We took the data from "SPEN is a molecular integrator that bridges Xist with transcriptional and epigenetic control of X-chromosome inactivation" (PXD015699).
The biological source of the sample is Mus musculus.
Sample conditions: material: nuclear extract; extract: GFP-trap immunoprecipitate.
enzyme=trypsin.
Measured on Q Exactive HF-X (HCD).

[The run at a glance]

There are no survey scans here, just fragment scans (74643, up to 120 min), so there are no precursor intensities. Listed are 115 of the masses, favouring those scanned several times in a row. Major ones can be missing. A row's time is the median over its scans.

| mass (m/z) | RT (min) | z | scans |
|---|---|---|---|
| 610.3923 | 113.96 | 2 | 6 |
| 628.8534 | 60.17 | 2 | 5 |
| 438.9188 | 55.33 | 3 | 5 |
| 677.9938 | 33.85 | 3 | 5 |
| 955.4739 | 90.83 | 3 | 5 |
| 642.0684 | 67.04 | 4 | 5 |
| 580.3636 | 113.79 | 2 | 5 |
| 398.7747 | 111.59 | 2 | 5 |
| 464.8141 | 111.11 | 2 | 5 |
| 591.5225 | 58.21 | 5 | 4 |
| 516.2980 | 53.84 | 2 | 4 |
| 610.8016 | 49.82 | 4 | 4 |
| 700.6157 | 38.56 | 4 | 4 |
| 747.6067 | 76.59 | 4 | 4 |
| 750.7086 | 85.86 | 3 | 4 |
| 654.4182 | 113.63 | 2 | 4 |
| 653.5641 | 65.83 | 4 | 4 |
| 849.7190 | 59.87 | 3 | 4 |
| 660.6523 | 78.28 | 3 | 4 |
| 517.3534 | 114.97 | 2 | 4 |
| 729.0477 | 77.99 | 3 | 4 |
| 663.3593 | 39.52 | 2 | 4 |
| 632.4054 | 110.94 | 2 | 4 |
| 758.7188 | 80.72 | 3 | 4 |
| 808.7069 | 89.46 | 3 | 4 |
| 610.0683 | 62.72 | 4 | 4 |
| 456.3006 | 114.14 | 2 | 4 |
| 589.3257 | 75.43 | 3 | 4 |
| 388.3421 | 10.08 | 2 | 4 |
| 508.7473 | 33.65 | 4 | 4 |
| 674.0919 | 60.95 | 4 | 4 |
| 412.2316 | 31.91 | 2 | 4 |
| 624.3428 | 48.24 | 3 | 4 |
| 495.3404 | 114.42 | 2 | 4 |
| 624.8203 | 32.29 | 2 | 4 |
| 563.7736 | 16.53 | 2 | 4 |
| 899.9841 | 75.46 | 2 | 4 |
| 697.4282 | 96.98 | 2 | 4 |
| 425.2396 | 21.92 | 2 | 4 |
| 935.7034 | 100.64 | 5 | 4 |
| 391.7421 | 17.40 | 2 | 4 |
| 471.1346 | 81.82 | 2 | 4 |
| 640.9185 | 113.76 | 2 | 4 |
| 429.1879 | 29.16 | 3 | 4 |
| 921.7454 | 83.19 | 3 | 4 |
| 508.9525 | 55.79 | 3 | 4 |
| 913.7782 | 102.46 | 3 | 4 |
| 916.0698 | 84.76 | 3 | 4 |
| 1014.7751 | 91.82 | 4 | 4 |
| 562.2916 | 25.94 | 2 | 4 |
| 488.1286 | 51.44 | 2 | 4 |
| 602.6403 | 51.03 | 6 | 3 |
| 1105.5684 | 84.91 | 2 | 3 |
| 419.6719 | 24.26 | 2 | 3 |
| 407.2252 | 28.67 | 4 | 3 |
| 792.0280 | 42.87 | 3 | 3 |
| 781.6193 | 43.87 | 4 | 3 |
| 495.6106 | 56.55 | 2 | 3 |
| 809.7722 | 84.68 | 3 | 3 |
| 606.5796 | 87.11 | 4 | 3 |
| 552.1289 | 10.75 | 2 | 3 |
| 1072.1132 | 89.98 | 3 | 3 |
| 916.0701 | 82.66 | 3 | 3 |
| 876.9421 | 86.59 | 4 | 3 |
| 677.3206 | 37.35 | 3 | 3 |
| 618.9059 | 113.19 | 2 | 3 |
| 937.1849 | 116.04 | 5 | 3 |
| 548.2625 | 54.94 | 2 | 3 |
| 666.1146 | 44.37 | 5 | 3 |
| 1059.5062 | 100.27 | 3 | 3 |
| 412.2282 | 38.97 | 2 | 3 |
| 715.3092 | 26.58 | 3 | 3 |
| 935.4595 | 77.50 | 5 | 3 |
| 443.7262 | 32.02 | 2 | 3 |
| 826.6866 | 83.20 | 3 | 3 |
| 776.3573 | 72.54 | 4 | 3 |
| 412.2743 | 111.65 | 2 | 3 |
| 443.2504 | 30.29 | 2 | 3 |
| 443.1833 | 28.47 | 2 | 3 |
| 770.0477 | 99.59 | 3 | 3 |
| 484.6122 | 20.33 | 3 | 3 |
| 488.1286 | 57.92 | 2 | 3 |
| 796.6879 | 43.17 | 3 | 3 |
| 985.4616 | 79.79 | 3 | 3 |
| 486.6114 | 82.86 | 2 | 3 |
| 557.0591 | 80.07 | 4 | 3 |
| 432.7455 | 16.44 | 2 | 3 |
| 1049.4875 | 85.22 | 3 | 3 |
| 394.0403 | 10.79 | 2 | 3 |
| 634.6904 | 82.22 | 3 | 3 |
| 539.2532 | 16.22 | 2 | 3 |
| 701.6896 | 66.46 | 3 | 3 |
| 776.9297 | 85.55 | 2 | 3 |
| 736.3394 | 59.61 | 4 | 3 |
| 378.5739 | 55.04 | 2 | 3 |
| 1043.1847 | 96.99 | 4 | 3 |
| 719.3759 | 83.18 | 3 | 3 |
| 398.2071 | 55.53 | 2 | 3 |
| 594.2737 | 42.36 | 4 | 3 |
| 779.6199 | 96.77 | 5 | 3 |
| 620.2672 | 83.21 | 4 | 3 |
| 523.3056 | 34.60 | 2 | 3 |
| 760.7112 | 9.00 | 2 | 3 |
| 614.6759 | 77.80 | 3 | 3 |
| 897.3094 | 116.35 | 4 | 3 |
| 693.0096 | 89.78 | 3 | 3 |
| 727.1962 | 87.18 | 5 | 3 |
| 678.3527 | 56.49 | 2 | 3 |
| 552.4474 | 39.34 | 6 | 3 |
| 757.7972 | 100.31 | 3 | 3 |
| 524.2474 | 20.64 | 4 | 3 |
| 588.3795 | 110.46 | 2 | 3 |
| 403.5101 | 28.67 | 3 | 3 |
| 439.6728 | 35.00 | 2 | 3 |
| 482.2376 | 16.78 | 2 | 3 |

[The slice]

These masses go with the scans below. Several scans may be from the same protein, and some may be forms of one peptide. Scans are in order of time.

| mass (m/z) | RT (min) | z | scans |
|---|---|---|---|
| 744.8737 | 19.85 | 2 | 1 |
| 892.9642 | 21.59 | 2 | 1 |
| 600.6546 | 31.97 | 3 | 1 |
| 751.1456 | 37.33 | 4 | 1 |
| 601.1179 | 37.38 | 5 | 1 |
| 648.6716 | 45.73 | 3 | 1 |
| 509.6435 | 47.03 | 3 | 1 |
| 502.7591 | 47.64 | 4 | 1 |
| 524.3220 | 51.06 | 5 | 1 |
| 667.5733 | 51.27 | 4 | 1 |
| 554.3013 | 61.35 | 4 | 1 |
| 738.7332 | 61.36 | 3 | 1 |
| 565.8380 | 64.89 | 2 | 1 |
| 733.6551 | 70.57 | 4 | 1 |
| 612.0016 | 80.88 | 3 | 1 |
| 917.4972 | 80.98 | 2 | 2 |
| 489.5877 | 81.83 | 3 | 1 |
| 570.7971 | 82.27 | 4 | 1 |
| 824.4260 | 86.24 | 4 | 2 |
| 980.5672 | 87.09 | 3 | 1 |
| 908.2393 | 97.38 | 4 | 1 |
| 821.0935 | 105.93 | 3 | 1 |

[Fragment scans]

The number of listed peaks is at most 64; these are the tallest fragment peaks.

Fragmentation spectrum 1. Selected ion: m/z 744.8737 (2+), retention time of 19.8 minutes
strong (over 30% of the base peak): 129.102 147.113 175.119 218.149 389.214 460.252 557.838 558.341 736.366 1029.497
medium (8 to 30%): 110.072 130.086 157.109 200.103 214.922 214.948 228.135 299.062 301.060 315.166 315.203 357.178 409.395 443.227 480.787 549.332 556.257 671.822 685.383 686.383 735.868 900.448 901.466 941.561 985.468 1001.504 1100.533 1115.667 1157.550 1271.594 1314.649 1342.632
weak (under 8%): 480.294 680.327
Possible identities:
#1 RAAGSQESLEAGNAK - probable, 90%
Fragment ions:
m/z 147.11: y1
m/z 218.15: y2
m/z 389.21: y4
m/z 460.25: y5
m/z 900.45: b9
m/z 1029.50: b10
m/z 1100.53: b11
m/z 1157.55: b12
m/z 1271.59: b13
m/z 1342.63: b14
m/z 671.82: b14 2+
m/z 129.10: y1-H2O
m/z 130.09: y1-NH3
m/z 315.17: y3-NH3
m/z 443.23: y5-NH3
m/z 1001.50: a10
m/z 735.87: precursor-H2O 2+
m/z 736.37: precursor-NH3 2+
m/z 200.10: AAG internal

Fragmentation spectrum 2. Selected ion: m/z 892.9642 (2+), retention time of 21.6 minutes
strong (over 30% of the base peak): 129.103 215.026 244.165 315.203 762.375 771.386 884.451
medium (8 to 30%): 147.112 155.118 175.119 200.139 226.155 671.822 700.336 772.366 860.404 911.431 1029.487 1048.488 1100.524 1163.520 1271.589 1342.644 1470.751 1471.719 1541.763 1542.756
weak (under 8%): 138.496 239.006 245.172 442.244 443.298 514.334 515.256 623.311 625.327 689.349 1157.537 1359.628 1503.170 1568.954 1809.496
Relative to scan 1, this peptide measures about 296.18 Da heavier. Shared peaks include that scan's b10, b11, b12, b13, b14, b14 2+ and y1. Moved by the same mass: that scan's y2 to 514.33 (y5 here).
Possible identities:
#1 RAAGSQESLEAGNAKAPK - secure, 99%
Fragment ions:
m/z 147.11: y1
m/z 244.17: y2
m/z 315.20: y3
m/z 443.30: y4
m/z 514.33: y5
m/z 700.34: b7
m/z 1029.49: b10
m/z 515.26: b10 2+
m/z 1100.52: b11
m/z 1157.54: b12
m/z 1271.59: b13
m/z 1342.64: b14
m/z 671.82: b14 2+
m/z 1470.75: b15
m/z 1541.76: b16
m/z 771.39: b16 2+
m/z 129.10: y1-H2O
m/z 226.16: y2-H2O
m/z 762.38: b16-H2O 2+
m/z 884.45: precursor-NH3 2+
m/z 200.14: AK internal
m/z 1542.76: b16 isotope

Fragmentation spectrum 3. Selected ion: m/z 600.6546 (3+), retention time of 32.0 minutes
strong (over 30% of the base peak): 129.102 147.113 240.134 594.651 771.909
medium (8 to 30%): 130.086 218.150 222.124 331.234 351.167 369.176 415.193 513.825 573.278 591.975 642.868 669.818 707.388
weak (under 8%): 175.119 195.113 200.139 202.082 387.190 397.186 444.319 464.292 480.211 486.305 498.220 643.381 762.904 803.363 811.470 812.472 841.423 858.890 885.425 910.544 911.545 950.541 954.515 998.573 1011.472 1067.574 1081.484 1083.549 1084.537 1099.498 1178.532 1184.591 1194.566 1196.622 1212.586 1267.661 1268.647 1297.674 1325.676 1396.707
Possible identities:
#1 EKEEEEVRQQALLAK - secure, 99%
Fragment ions:
m/z 147.11: y1
m/z 218.15: y2
m/z 331.23: y3
m/z 444.32: y4
m/z 464.29: y8 2+
m/z 513.83: y9 2+
m/z 642.87: y11 2+
m/z 707.39: y12 2+
m/z 771.91: y13 2+
m/z 387.19: b3
m/z 129.10: y1-H2O
m/z 130.09: y1-NH3
m/z 200.14: y2-H2O
m/z 910.54: y8-NH3
m/z 762.90: y13-H2O 2+
m/z 240.13: b2-H2O
m/z 369.18: b3-H2O
m/z 498.22: b4-H2O
m/z 1011.47: b8-H2O
m/z 669.82: b11-H2O 2+
m/z 594.65: precursor-H2O 3+

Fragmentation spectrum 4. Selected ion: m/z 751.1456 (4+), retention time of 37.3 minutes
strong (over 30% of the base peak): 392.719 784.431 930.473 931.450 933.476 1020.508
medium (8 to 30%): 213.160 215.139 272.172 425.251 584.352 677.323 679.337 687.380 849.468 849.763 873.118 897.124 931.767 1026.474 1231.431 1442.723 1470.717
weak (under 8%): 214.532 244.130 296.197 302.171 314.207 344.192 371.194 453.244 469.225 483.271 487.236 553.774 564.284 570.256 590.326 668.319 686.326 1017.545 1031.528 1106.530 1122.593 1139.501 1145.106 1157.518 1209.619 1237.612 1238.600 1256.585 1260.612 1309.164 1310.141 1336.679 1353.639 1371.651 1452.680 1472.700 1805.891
Possible identities:
#1 IVTAAGAENIQKPDEKVDESGPPAPSKPR - probable, 90%
Fragment ions:
m/z 272.17: y2
m/z 425.25: y8 2+
m/z 1122.59: y11
m/z 1237.61: y12
m/z 1336.68: y13
m/z 1805.89: y17
m/z 1031.53: y19 2+
m/z 1145.11: y21 2+
m/z 1309.16: y25 2+
m/z 873.12: y25 3+
m/z 930.47: y27 3+
m/z 213.16: b2
m/z 314.21: b3
m/z 584.35: b7
m/z 1209.62: b24 2+
m/z 296.20: b3-H2O
m/z 590.33: b12-NH3 2+
m/z 244.13: TAA internal
Probably mixed in: TLSSPSNRPSGEASVPPTSAVGR, charge 3, m/z 752.05; its peaks: b2 215.14, b3 302.17, y7 687.38, y8 784.43, b14 1371.65, b15 1470.72

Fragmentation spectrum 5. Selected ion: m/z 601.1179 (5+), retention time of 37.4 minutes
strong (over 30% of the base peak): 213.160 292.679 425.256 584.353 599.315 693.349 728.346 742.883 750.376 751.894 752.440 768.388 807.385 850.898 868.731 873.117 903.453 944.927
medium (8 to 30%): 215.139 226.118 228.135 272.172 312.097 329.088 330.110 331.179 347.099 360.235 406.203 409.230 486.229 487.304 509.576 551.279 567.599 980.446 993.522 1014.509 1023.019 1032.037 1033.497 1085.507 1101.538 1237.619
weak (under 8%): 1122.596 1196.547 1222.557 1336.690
Same neutral mass as scan 4, at another charge and at about the same time. Recurring here: that scan's b2, y2, y8 2+, y11, y12, y13 and y25 3+.
Possible identities:
#1 IVTAAGAENIQKPDEKVDESGPPAPSKPR - probable, 90%
Fragment ions:
m/z 272.17: y2
m/z 487.30: y4
m/z 584.35: y5
m/z 292.68: y5 2+
m/z 752.44: y7
m/z 425.26: y8 2+
m/z 1122.60: y11
m/z 1237.62: y12
m/z 1336.69: y13
m/z 903.45: y17 2+
m/z 873.12: y25 3+
m/z 213.16: b2
m/z 1023.02: y19-NH3 2+

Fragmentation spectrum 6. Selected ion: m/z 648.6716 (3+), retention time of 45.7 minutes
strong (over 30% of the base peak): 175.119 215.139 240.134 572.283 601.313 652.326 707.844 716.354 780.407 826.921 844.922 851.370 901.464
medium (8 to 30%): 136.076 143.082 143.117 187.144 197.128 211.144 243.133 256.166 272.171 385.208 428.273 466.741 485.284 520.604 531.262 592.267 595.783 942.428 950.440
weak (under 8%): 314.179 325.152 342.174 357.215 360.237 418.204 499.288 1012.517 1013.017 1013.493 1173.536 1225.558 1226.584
Possible identities:
#1 AALEKQIEEVNEQMRR - secure, 99%
Fragment ions:
m/z 175.12: y1
m/z 466.74: y7 2+
m/z 531.26: y8 2+
m/z 595.78: y9 2+
m/z 652.33: y10 2+
m/z 716.35: y11 2+
m/z 780.41: y12 2+
m/z 844.92: y13 2+
m/z 901.46: y14 2+
m/z 601.31: y14 3+
m/z 143.08: b2
m/z 256.17: b3
m/z 385.21: b4
m/z 1173.54: y9-NH3
m/z 707.84: y11-NH3 2+
m/z 357.22: a4
m/z 215.14: LE-CO internal
m/z 243.13: LE internal
m/z 499.29: LEKQ internal

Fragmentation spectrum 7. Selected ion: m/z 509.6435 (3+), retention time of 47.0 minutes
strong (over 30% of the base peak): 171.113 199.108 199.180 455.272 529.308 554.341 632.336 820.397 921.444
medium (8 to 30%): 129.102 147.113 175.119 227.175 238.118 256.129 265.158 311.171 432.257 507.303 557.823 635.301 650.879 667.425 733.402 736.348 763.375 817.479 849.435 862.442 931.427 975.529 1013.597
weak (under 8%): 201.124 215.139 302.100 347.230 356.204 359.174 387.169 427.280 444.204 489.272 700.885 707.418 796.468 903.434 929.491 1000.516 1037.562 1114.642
Possible identities:
#1 IISVTPVKNIDTVK - secure, 99%
Fragment ions:
m/z 147.11: y1
m/z 347.23: y3
m/z 817.48: y7
m/z 1013.60: y9
m/z 507.30: y9 2+
m/z 1114.64: y10
m/z 557.82: y10 2+
m/z 650.88: y12 2+
m/z 707.42: y13 2+
m/z 227.18: b2
m/z 129.10: y1-H2O
m/z 199.18: a2
Probably mixed in: RAAGVVLEMIREGK, charge 3, m/z 510.29; its peaks: b4 356.20, b5 455.27, b6 554.34, b7 667.43, y6 733.40, b8 796.47, y7 862.44, y8 975.53

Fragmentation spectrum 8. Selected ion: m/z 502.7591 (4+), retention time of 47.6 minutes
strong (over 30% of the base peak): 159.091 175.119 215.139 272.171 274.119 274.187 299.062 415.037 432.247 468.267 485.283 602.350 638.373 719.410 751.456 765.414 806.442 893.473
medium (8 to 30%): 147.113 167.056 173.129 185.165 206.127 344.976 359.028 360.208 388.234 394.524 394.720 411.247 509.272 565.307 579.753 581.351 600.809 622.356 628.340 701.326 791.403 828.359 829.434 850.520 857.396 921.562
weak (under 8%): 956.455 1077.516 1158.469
Possible identities:
#1 DWKNQDHYAVLGLGHVR - secure, 99%
Fragment ions:
m/z 175.12: y1
m/z 274.19: y2
m/z 411.25: y3
m/z 206.13: y3 2+
m/z 468.27: y4
m/z 581.35: y5
m/z 638.37: y6
m/z 751.46: y7
m/z 850.52: y8
m/z 921.56: y9
m/z 579.75: b9 2+
m/z 274.12: a2
m/z 159.09: Imm-W

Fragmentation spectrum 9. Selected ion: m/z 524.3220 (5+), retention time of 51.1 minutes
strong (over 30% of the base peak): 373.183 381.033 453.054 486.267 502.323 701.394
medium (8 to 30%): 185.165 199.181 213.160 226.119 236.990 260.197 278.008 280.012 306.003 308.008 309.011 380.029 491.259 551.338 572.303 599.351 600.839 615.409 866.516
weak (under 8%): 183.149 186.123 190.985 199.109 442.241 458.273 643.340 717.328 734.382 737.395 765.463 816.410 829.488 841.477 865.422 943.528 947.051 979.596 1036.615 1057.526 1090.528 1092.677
Possible identities:
#1 VLLLTGKPKPTGVLGTVNKPLSATGR - probable, 90%
Fragment ions:
m/z 491.26: y5
m/z 701.39: y7
m/z 829.49: y8
m/z 943.53: y9
m/z 600.84: y12 2+
m/z 599.35: y18 3+
m/z 947.05: y19 2+
m/z 213.16: b2
m/z 185.17: a2

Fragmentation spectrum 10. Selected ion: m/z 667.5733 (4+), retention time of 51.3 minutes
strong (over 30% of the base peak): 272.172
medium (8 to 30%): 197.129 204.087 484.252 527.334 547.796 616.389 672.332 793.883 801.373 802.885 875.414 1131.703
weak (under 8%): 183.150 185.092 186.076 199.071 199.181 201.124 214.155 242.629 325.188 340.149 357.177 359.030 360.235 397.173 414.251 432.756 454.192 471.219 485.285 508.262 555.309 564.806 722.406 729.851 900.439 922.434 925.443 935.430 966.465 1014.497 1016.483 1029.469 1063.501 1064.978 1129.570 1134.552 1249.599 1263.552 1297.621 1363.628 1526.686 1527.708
Possible identities:
#1 QLDGGPADESGPRPVQYVESTPDPR - probable, 90%
Fragment ions:
m/z 272.17: y2
m/z 484.25: y4
m/z 242.63: y4 2+
m/z 672.33: y6
m/z 801.37: y7
m/z 900.44: y8
m/z 1063.50: y9
m/z 357.18: b3
m/z 471.22: b5
m/z 802.89: b16 2+
m/z 340.15: b3-NH3
m/z 397.17: b4-NH3
m/z 454.19: b5-NH3
m/z 1263.55: b13-NH3
m/z 729.85: b15-H2O 2+
m/z 793.88: b16-H2O 2+
m/z 875.41: b17-H2O 2+
m/z 925.44: b18-NH3 2+
m/z 214.16: a2
m/z 197.13: PV internal
m/z 325.19: PVQ internal

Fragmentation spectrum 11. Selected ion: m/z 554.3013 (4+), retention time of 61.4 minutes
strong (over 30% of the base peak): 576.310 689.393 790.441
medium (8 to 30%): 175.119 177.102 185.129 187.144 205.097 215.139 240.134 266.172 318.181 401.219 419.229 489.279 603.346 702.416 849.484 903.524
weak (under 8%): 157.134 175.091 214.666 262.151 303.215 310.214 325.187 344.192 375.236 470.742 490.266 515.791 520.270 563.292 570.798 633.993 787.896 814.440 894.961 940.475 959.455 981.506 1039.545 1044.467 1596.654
Possible identities:
#1 LAIQTISDNLDLRDDSRLR - probable, 90%
Fragment ions:
m/z 175.12: y1
m/z 266.17: y4 2+
m/z 515.79: y8 2+
m/z 344.19: y8 3+
m/z 787.90: y13 2+
m/z 563.29: y14 3+
m/z 894.96: y15 2+
m/z 185.13: b2
m/z 157.13: a2
Probably mixed in: GFITLSNLSR, charge 2, m/z 554.31; its peaks: b2 205.10, y2 262.15, b3 318.18, y3 375.24, b4 419.23, y4 489.28, y5 576.31, y6 689.39, y7 790.44, y8 903.52

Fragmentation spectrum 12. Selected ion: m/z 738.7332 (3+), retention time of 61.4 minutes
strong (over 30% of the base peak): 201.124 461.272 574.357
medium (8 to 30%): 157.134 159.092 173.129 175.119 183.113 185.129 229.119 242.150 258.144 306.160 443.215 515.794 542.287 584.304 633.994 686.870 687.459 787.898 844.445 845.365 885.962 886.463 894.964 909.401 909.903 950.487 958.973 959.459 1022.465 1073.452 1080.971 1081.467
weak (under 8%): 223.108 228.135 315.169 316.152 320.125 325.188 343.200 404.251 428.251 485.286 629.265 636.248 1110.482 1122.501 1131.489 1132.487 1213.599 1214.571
Same neutral mass as scan 11, in a different charge state and at about the same time. The peaks in common include that scan's b2, y1, y8 2+, y13 2+ and y15 2+.
Possible identities:
#1 LAIQTISDNLDLRDDSRLR - probable, 90%
Fragment ions:
m/z 175.12: y1
m/z 515.79: y8 2+
m/z 686.87: y11 2+
m/z 787.90: y13 2+
m/z 844.45: y14 2+
m/z 894.96: y15 2+
m/z 185.13: b2
m/z 315.17: y5-NH3 2+
m/z 950.49: y16-NH3 2+
m/z 157.13: a2
m/z 316.15: ISD internal
m/z 325.19: IQT-H2O internal
m/z 343.20: IQT internal

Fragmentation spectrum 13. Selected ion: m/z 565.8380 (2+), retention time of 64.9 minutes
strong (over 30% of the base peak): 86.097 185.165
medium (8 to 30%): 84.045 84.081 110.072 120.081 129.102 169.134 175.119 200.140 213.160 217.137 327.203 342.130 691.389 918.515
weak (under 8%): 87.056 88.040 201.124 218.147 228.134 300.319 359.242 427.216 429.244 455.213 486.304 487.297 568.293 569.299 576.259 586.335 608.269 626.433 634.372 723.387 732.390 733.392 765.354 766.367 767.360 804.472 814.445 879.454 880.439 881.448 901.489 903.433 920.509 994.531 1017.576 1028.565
Possible identities:
#1 LVNLGFQALR - secure, 99%
Fragment ions:
m/z 175.12: y1
m/z 359.24: y3
m/z 487.30: y4
m/z 634.37: y5
m/z 691.39: y6
m/z 804.47: y7
m/z 918.52: y8
m/z 1017.58: y9
m/z 213.16: b2
m/z 327.20: b3
m/z 901.49: y8-NH3
m/z 185.17: a2
m/z 200.14: NL-CO internal
m/z 228.13: NL internal
m/z 84.05: Imm-Q-NH3
m/z 86.10: Imm-L/I
m/z 87.06: Imm-N
m/z 120.08: Imm-F

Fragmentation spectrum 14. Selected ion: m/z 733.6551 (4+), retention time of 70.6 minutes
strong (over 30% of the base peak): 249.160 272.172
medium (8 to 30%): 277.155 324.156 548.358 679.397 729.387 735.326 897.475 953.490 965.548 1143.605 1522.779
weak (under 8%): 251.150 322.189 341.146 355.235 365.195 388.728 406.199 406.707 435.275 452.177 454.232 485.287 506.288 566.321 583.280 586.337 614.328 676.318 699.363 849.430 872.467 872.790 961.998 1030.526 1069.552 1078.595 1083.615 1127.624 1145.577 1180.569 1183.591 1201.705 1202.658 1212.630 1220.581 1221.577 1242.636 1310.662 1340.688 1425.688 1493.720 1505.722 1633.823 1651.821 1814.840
Possible identities:
#1 LHALLMPPEPIIINHVISVDPNDQKK - probable, 90%
Fragment ions:
m/z 729.39: y6
m/z 365.20: y6 2+
m/z 1030.53: y9
m/z 1143.61: y10
m/z 965.55: y17 2+
m/z 1078.60: y19 2+
m/z 251.15: b2
m/z 322.19: b3
m/z 435.28: b4
m/z 548.36: b5
m/z 679.40: b6
m/z 388.73: b7 2+
m/z 614.33: y5-H2O
m/z 324.16: PPE internal

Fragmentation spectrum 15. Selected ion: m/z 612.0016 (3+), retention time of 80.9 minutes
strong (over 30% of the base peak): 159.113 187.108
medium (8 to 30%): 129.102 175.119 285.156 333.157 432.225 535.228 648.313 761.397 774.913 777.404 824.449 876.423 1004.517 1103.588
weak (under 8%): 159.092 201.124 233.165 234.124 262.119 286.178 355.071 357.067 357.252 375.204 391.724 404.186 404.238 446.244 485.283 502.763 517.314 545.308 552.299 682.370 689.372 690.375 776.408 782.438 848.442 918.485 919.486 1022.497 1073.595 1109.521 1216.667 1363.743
Possible identities:
#1 SVVANFIVKDLLMNDR - secure, 99%
Fragment ions:
m/z 175.12: y1
m/z 404.19: y3
m/z 535.23: y4
m/z 648.31: y5
m/z 761.40: y6
m/z 876.42: y7
m/z 1004.52: y8
m/z 502.76: y8 2+
m/z 1103.59: y9
m/z 552.30: y9 2+
m/z 1216.67: y10
m/z 1363.74: y11
m/z 682.37: y11 2+
m/z 774.91: y13 2+
m/z 824.45: y14 2+
m/z 187.11: b2
m/z 286.18: b3
m/z 1073.60: b10
m/z 159.11: a2
m/z 234.12: NF-CO internal
m/z 262.12: NF internal
m/z 285.16: VAN internal
m/z 333.16: ANF internal
m/z 375.20: NFI internal
m/z 432.23: VANF internal

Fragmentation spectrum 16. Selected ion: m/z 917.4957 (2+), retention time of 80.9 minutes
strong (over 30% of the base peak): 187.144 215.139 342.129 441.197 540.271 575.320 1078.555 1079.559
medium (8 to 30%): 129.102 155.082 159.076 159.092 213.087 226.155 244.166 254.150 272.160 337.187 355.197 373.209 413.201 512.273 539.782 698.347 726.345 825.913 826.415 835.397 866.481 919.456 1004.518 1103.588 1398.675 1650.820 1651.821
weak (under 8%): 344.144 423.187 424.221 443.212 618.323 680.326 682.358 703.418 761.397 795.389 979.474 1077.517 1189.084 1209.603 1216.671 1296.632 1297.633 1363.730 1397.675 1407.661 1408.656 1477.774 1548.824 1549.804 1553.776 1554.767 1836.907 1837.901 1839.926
Same neutral mass as scan 15, in a different charge state and at about the same time. The peaks in common include scan 15's y6, y8, y9, y10 and y11.
Possible identities:
#1 SVVANFIVKDLLMNDR - probable, 90%
Fragment ions:
m/z 761.40: y6
m/z 1004.52: y8
m/z 1103.59: y9
m/z 1216.67: y10
m/z 1363.73: y11
m/z 1477.77: y12
m/z 1548.82: y13
m/z 618.32: b6
Probably mixed in: TLGTPDEVVWPGVTSMPDYKPSFPK, charge 3, m/z 916.79; its peaks: b2 215.14, y2 244.17, b3 272.16, b4 373.21, y5 575.32, y6 703.42, y7 866.48, y9 1078.56, y10 1209.60, y11 1296.63, y12 1397.68, y15 1650.82, y16 1836.91

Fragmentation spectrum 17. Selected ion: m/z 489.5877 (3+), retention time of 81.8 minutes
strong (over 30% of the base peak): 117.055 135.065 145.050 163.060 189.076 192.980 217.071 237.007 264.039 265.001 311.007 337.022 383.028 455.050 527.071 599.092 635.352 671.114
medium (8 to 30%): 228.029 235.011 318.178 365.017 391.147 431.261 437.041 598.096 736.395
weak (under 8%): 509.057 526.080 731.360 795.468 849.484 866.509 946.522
Possible identities:
#1 MMQINLTGFLNGK - probable, 90%
Fragment ions:
m/z 318.18: y3
m/z 431.26: y4
m/z 635.35: y6
m/z 736.40: y7
m/z 849.48: y8
m/z 391.15: b3
m/z 731.36: b6

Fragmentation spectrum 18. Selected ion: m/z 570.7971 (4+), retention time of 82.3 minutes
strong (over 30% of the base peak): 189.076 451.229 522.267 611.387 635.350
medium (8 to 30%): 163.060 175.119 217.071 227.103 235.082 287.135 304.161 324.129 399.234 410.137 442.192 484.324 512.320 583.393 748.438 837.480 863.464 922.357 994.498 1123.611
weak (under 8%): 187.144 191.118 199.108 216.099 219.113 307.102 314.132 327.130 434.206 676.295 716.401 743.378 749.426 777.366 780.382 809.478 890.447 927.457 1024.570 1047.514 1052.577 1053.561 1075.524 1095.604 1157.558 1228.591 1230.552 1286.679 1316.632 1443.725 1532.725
Possible identities:
#1 IRELVPESQAYMDLLAFER - secure, 99%
Fragment ions:
m/z 175.12: y1
m/z 304.16: y2
m/z 451.23: y3
m/z 522.27: y4
m/z 635.35: y5
m/z 748.44: y6
m/z 863.46: y7
m/z 994.50: y8
m/z 1157.56: y9
m/z 1228.59: y10
m/z 399.23: b3
m/z 512.32: b4
m/z 611.39: b5
m/z 837.48: b7
m/z 1052.58: b9
m/z 1123.61: b10
m/z 1286.68: b11
m/z 1532.73: b13
m/z 287.14: y2-NH3
m/z 434.21: y3-NH3
m/z 1075.52: y18-NH3 2+
m/z 191.12: b3-H2O 2+
m/z 484.32: a4
m/z 583.39: a5
m/z 199.11: PE-CO internal
m/z 216.10: SQ internal
m/z 219.11: AF internal
m/z 227.10: PE internal
m/z 314.13: PES internal
m/z 410.14: YMD internal
m/z 442.19: PESQ internal
m/z 676.30: PESQAY internal

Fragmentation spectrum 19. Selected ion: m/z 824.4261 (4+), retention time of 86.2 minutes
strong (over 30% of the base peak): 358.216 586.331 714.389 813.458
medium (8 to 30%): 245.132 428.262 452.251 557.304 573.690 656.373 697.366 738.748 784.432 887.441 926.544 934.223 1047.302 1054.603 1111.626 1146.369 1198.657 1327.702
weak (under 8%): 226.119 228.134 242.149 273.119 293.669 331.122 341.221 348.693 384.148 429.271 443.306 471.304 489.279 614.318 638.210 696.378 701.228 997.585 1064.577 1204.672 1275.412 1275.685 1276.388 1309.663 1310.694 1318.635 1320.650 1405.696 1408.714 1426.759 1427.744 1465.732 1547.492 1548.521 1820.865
Possible identities:
#1 MLLLPSAAEGQGTAITHALTSASSVCQVEPVGR - probable, 90%
Fragment ions:
m/z 428.26: y4
m/z 557.30: y5
m/z 656.37: y6
m/z 784.43: y7
m/z 887.44: y8
m/z 1318.64: y13
m/z 1320.65: y27 2+
m/z 245.13: b2
m/z 358.22: b3
m/z 471.30: b4
m/z 443.31: a4

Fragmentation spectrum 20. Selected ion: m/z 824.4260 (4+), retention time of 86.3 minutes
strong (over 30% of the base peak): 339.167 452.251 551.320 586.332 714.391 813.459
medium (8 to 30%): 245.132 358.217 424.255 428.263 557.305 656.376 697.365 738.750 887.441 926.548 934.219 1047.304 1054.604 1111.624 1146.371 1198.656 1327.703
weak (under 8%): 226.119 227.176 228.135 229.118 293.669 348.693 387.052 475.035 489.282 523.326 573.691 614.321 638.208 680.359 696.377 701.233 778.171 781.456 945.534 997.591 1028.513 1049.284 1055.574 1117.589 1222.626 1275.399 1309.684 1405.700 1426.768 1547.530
Same precursor as scan 19 and at about the same time. Recurring here: that scan's b2, b3, y4, y5, y6 and y8.
Possible identities:
#1 MLLLPSAAEGQGTAITHALTSASSVCQVEPVGR - uncertain, 60%
#2 another sequence or form - uncertain, 40%
Fragment ions:
m/z 428.26: y4
m/z 557.31: y5
m/z 656.38: y6
m/z 887.44: y8
m/z 245.13: b2
m/z 358.22: b3

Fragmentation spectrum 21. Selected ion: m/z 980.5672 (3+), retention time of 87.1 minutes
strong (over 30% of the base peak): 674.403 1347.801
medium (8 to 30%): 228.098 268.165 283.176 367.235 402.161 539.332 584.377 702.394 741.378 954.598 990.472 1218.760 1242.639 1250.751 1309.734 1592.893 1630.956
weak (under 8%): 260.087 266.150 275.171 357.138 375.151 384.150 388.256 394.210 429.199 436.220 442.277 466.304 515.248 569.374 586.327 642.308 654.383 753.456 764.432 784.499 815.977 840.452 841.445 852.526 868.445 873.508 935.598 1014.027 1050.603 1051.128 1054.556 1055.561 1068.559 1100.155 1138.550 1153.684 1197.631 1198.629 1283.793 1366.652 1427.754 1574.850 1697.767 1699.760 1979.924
Possible identities:
#1 SSAEPVAVVVEKLPSVPPAQGLSIPVIGAK - probable, 90%
Fragment ions:
m/z 275.17: y3
m/z 388.26: y4
m/z 584.38: y6
m/z 784.50: y8
m/z 954.60: y10
m/z 1153.68: y12
m/z 1250.75: y13
m/z 1347.80: y14
m/z 674.40: y14 2+
m/z 1630.96: y17
m/z 815.98: y17 2+
m/z 1100.16: y22 2+
m/z 375.15: b4
m/z 642.31: b7
m/z 741.38: b8
m/z 840.45: b9
m/z 1068.56: b11
m/z 1309.73: b13
m/z 1592.89: b16
m/z 228.10: b3-H2O
m/z 357.14: b4-H2O
m/z 266.15: PPA internal
m/z 268.17: PVA internal
m/z 367.24: PVAV internal
m/z 394.21: PPAQ internal
m/z 466.30: PVAVV internal

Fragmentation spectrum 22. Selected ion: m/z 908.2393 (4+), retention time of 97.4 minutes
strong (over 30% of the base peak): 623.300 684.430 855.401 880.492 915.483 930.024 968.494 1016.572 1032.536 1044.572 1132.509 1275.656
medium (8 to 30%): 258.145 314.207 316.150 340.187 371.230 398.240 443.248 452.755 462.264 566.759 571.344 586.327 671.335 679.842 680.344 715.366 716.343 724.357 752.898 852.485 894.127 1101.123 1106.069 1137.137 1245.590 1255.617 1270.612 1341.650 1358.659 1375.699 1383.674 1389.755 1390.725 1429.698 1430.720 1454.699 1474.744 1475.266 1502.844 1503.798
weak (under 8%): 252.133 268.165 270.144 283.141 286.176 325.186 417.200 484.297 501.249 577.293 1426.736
Possible identities:
#1 SEVTGTKDQADLLALGTAVGSILLYSTVRGELHSK - probable, 90%
Fragment ions:
m/z 484.30: y4
m/z 1389.76: y12
m/z 1502.84: y13
m/z 880.49: y16 2+
m/z 930.02: y17 2+
m/z 1044.57: y20 2+
m/z 1101.12: y21 2+
m/z 316.15: b3
m/z 417.20: b4
m/z 1132.51: b11
m/z 566.76: b11 2+
m/z 1245.59: b12
m/z 623.30: b12 2+
m/z 1358.66: b13
m/z 679.84: b13 2+
m/z 1429.70: b14
m/z 715.37: b14 2+
m/z 1341.65: b13-NH3
m/z 671.34: b13-NH3 2+
m/z 258.15: VTG internal
m/z 371.23: GSIL internal
m/z 680.34: b13 2+ isotope
Probably mixed in: SLIEKIPTAKPELFAYPLDWSIVDSILMERR, charge 4, m/z 908.50; its peaks: b3 314.21, b4 443.25, b5 571.34, b6 684.43

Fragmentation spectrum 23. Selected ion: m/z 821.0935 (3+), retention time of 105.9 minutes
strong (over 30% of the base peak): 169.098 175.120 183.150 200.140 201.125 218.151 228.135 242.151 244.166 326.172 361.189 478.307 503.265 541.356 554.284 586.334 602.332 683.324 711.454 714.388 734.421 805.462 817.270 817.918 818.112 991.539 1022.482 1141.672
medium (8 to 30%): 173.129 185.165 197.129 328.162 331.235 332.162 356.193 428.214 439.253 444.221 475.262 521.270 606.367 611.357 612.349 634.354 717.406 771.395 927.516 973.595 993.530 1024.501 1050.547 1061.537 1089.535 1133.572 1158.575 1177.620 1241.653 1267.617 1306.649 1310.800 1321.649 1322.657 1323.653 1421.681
Possible identities:
#1 LQNFVPIDLDEWWAQQFLAK - secure, 99%
Fragment ions:
m/z 218.15: y2
m/z 331.24: y3
m/z 478.31: y4
m/z 606.37: y5
m/z 734.42: y6
m/z 805.46: y7
m/z 991.54: y8
m/z 1177.62: y9
m/z 1306.65: y10
m/z 1421.68: y11
m/z 242.15: b2
m/z 356.19: b3
m/z 503.27: b4
m/z 602.33: b5
m/z 200.14: y2-H2O
m/z 201.13: y2-NH3
m/z 717.41: y6-NH3
m/z 1267.62: b11-NH3
m/z 326.17: PID internal
m/z 328.16: AQQ internal
m/z 361.19: NFV internal
m/z 554.28: PIDLD internal
m/z 683.32: PIDLDE internal

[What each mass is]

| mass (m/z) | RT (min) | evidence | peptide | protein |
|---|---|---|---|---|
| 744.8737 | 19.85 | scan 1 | RAAGSQESLEAGNAK | Pds5a |
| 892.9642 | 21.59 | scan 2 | RAAGSQESLEAGNAKAPK | Pds5a |
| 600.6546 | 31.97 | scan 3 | EKEEEEVRQQALLAK | Dnajc2 |
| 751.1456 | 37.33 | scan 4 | IVTAAGAENIQKPDEKVDESGPPAPSKPR | Pds5a |
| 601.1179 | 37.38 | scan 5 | IVTAAGAENIQKPDEKVDESGPPAPSKPR | Pds5a |
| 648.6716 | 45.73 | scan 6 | AALEKQIEEVNEQMRR | Dnajc2 |
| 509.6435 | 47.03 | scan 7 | IISVTPVKNIDTVK | Pds5a |
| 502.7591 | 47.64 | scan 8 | DWKNQDHYAVLGLGHVR | Dnajc2 |
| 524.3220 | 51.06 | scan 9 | VLLLTGKPKPTGVLGTVNKPLSATGR | Pds5a |
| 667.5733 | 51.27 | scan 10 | QLDGGPADESGPRPVQYVESTPDPR | Mcrip2 |
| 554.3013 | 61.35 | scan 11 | LAIQTISDNLDLRDDSRLR | Papolg |
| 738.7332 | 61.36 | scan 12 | LAIQTISDNLDLRDDSRLR | Papolg |
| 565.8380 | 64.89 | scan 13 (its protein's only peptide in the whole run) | LVNLGFQALR | Ascl2 (rests on one peptide) |
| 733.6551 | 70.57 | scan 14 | LHALLMPPEPIIINHVISVDPNDQKK | Smarcd1 |
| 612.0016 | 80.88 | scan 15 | SVVANFIVKDLLMNDR | Pds5a |
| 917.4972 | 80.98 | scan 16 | SVVANFIVKDLLMNDR | Pds5a |
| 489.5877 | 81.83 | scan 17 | MMQINLTGFLNGK | Srrm1 |
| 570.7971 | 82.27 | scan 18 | IRELVPESQAYMDLLAFER | Smarcd1 (or a close relative) |
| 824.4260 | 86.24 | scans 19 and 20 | MLLLPSAAEGQGTAITHALTSASSVCQVEPVGR | Dnajc2 |
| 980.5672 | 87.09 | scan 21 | SSAEPVAVVVEKLPSVPPAQGLSIPVIGAK | Papolg |
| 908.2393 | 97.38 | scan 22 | SEVTGTKDQADLLALGTAVGSILLYSTVRGELHSK | Wdr43 |
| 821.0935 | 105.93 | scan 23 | LQNFVPIDLDEWWAQQFLAK | Mcrip2 |

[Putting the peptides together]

- Scans 1, 2, 4, 5, 7, 9, 15 and 16: 6 peptides of Sister chromatid cohesion protein PDS5 homolog A (Pds5a, Q6A026). These scans cover residues 796-811, 1127-1152, 1203-1216, 1239-1267 and 1296-1313 of its 1332 residues.
- Scans 3, 6, 8 and 19: 4 peptides of DnaJ homolog subfamily C member 2 (Dnajc2, P54103). These scans cover residues 1-33, 83-99, 325-339 and 409-424 of its 621 residues. Scan 20 may belong here too.
- Scans 10 and 23: 2 peptides of MAPK regulated corepressor interacting protein 2 (Mcrip2, Q9CQB2). These scans cover residues 111-155 of its 160 residues.
- Scans 11, 12 and 21: 2 peptides of Poly(A) polymerase gamma (Papolg, Q6PCL9). These scans cover residues 172-190 and 564-593 of its 739 residues.
- Scans 14 and 18: 2 peptides of SWI/SNF-related matrix-associated actin-dependent regulator of chromatin subfamily D member 1 (Smarcd1, Q61466). These scans cover residues 137-155 and 361-386 of its 515 residues. 1 of the peptides could also come from a close relative.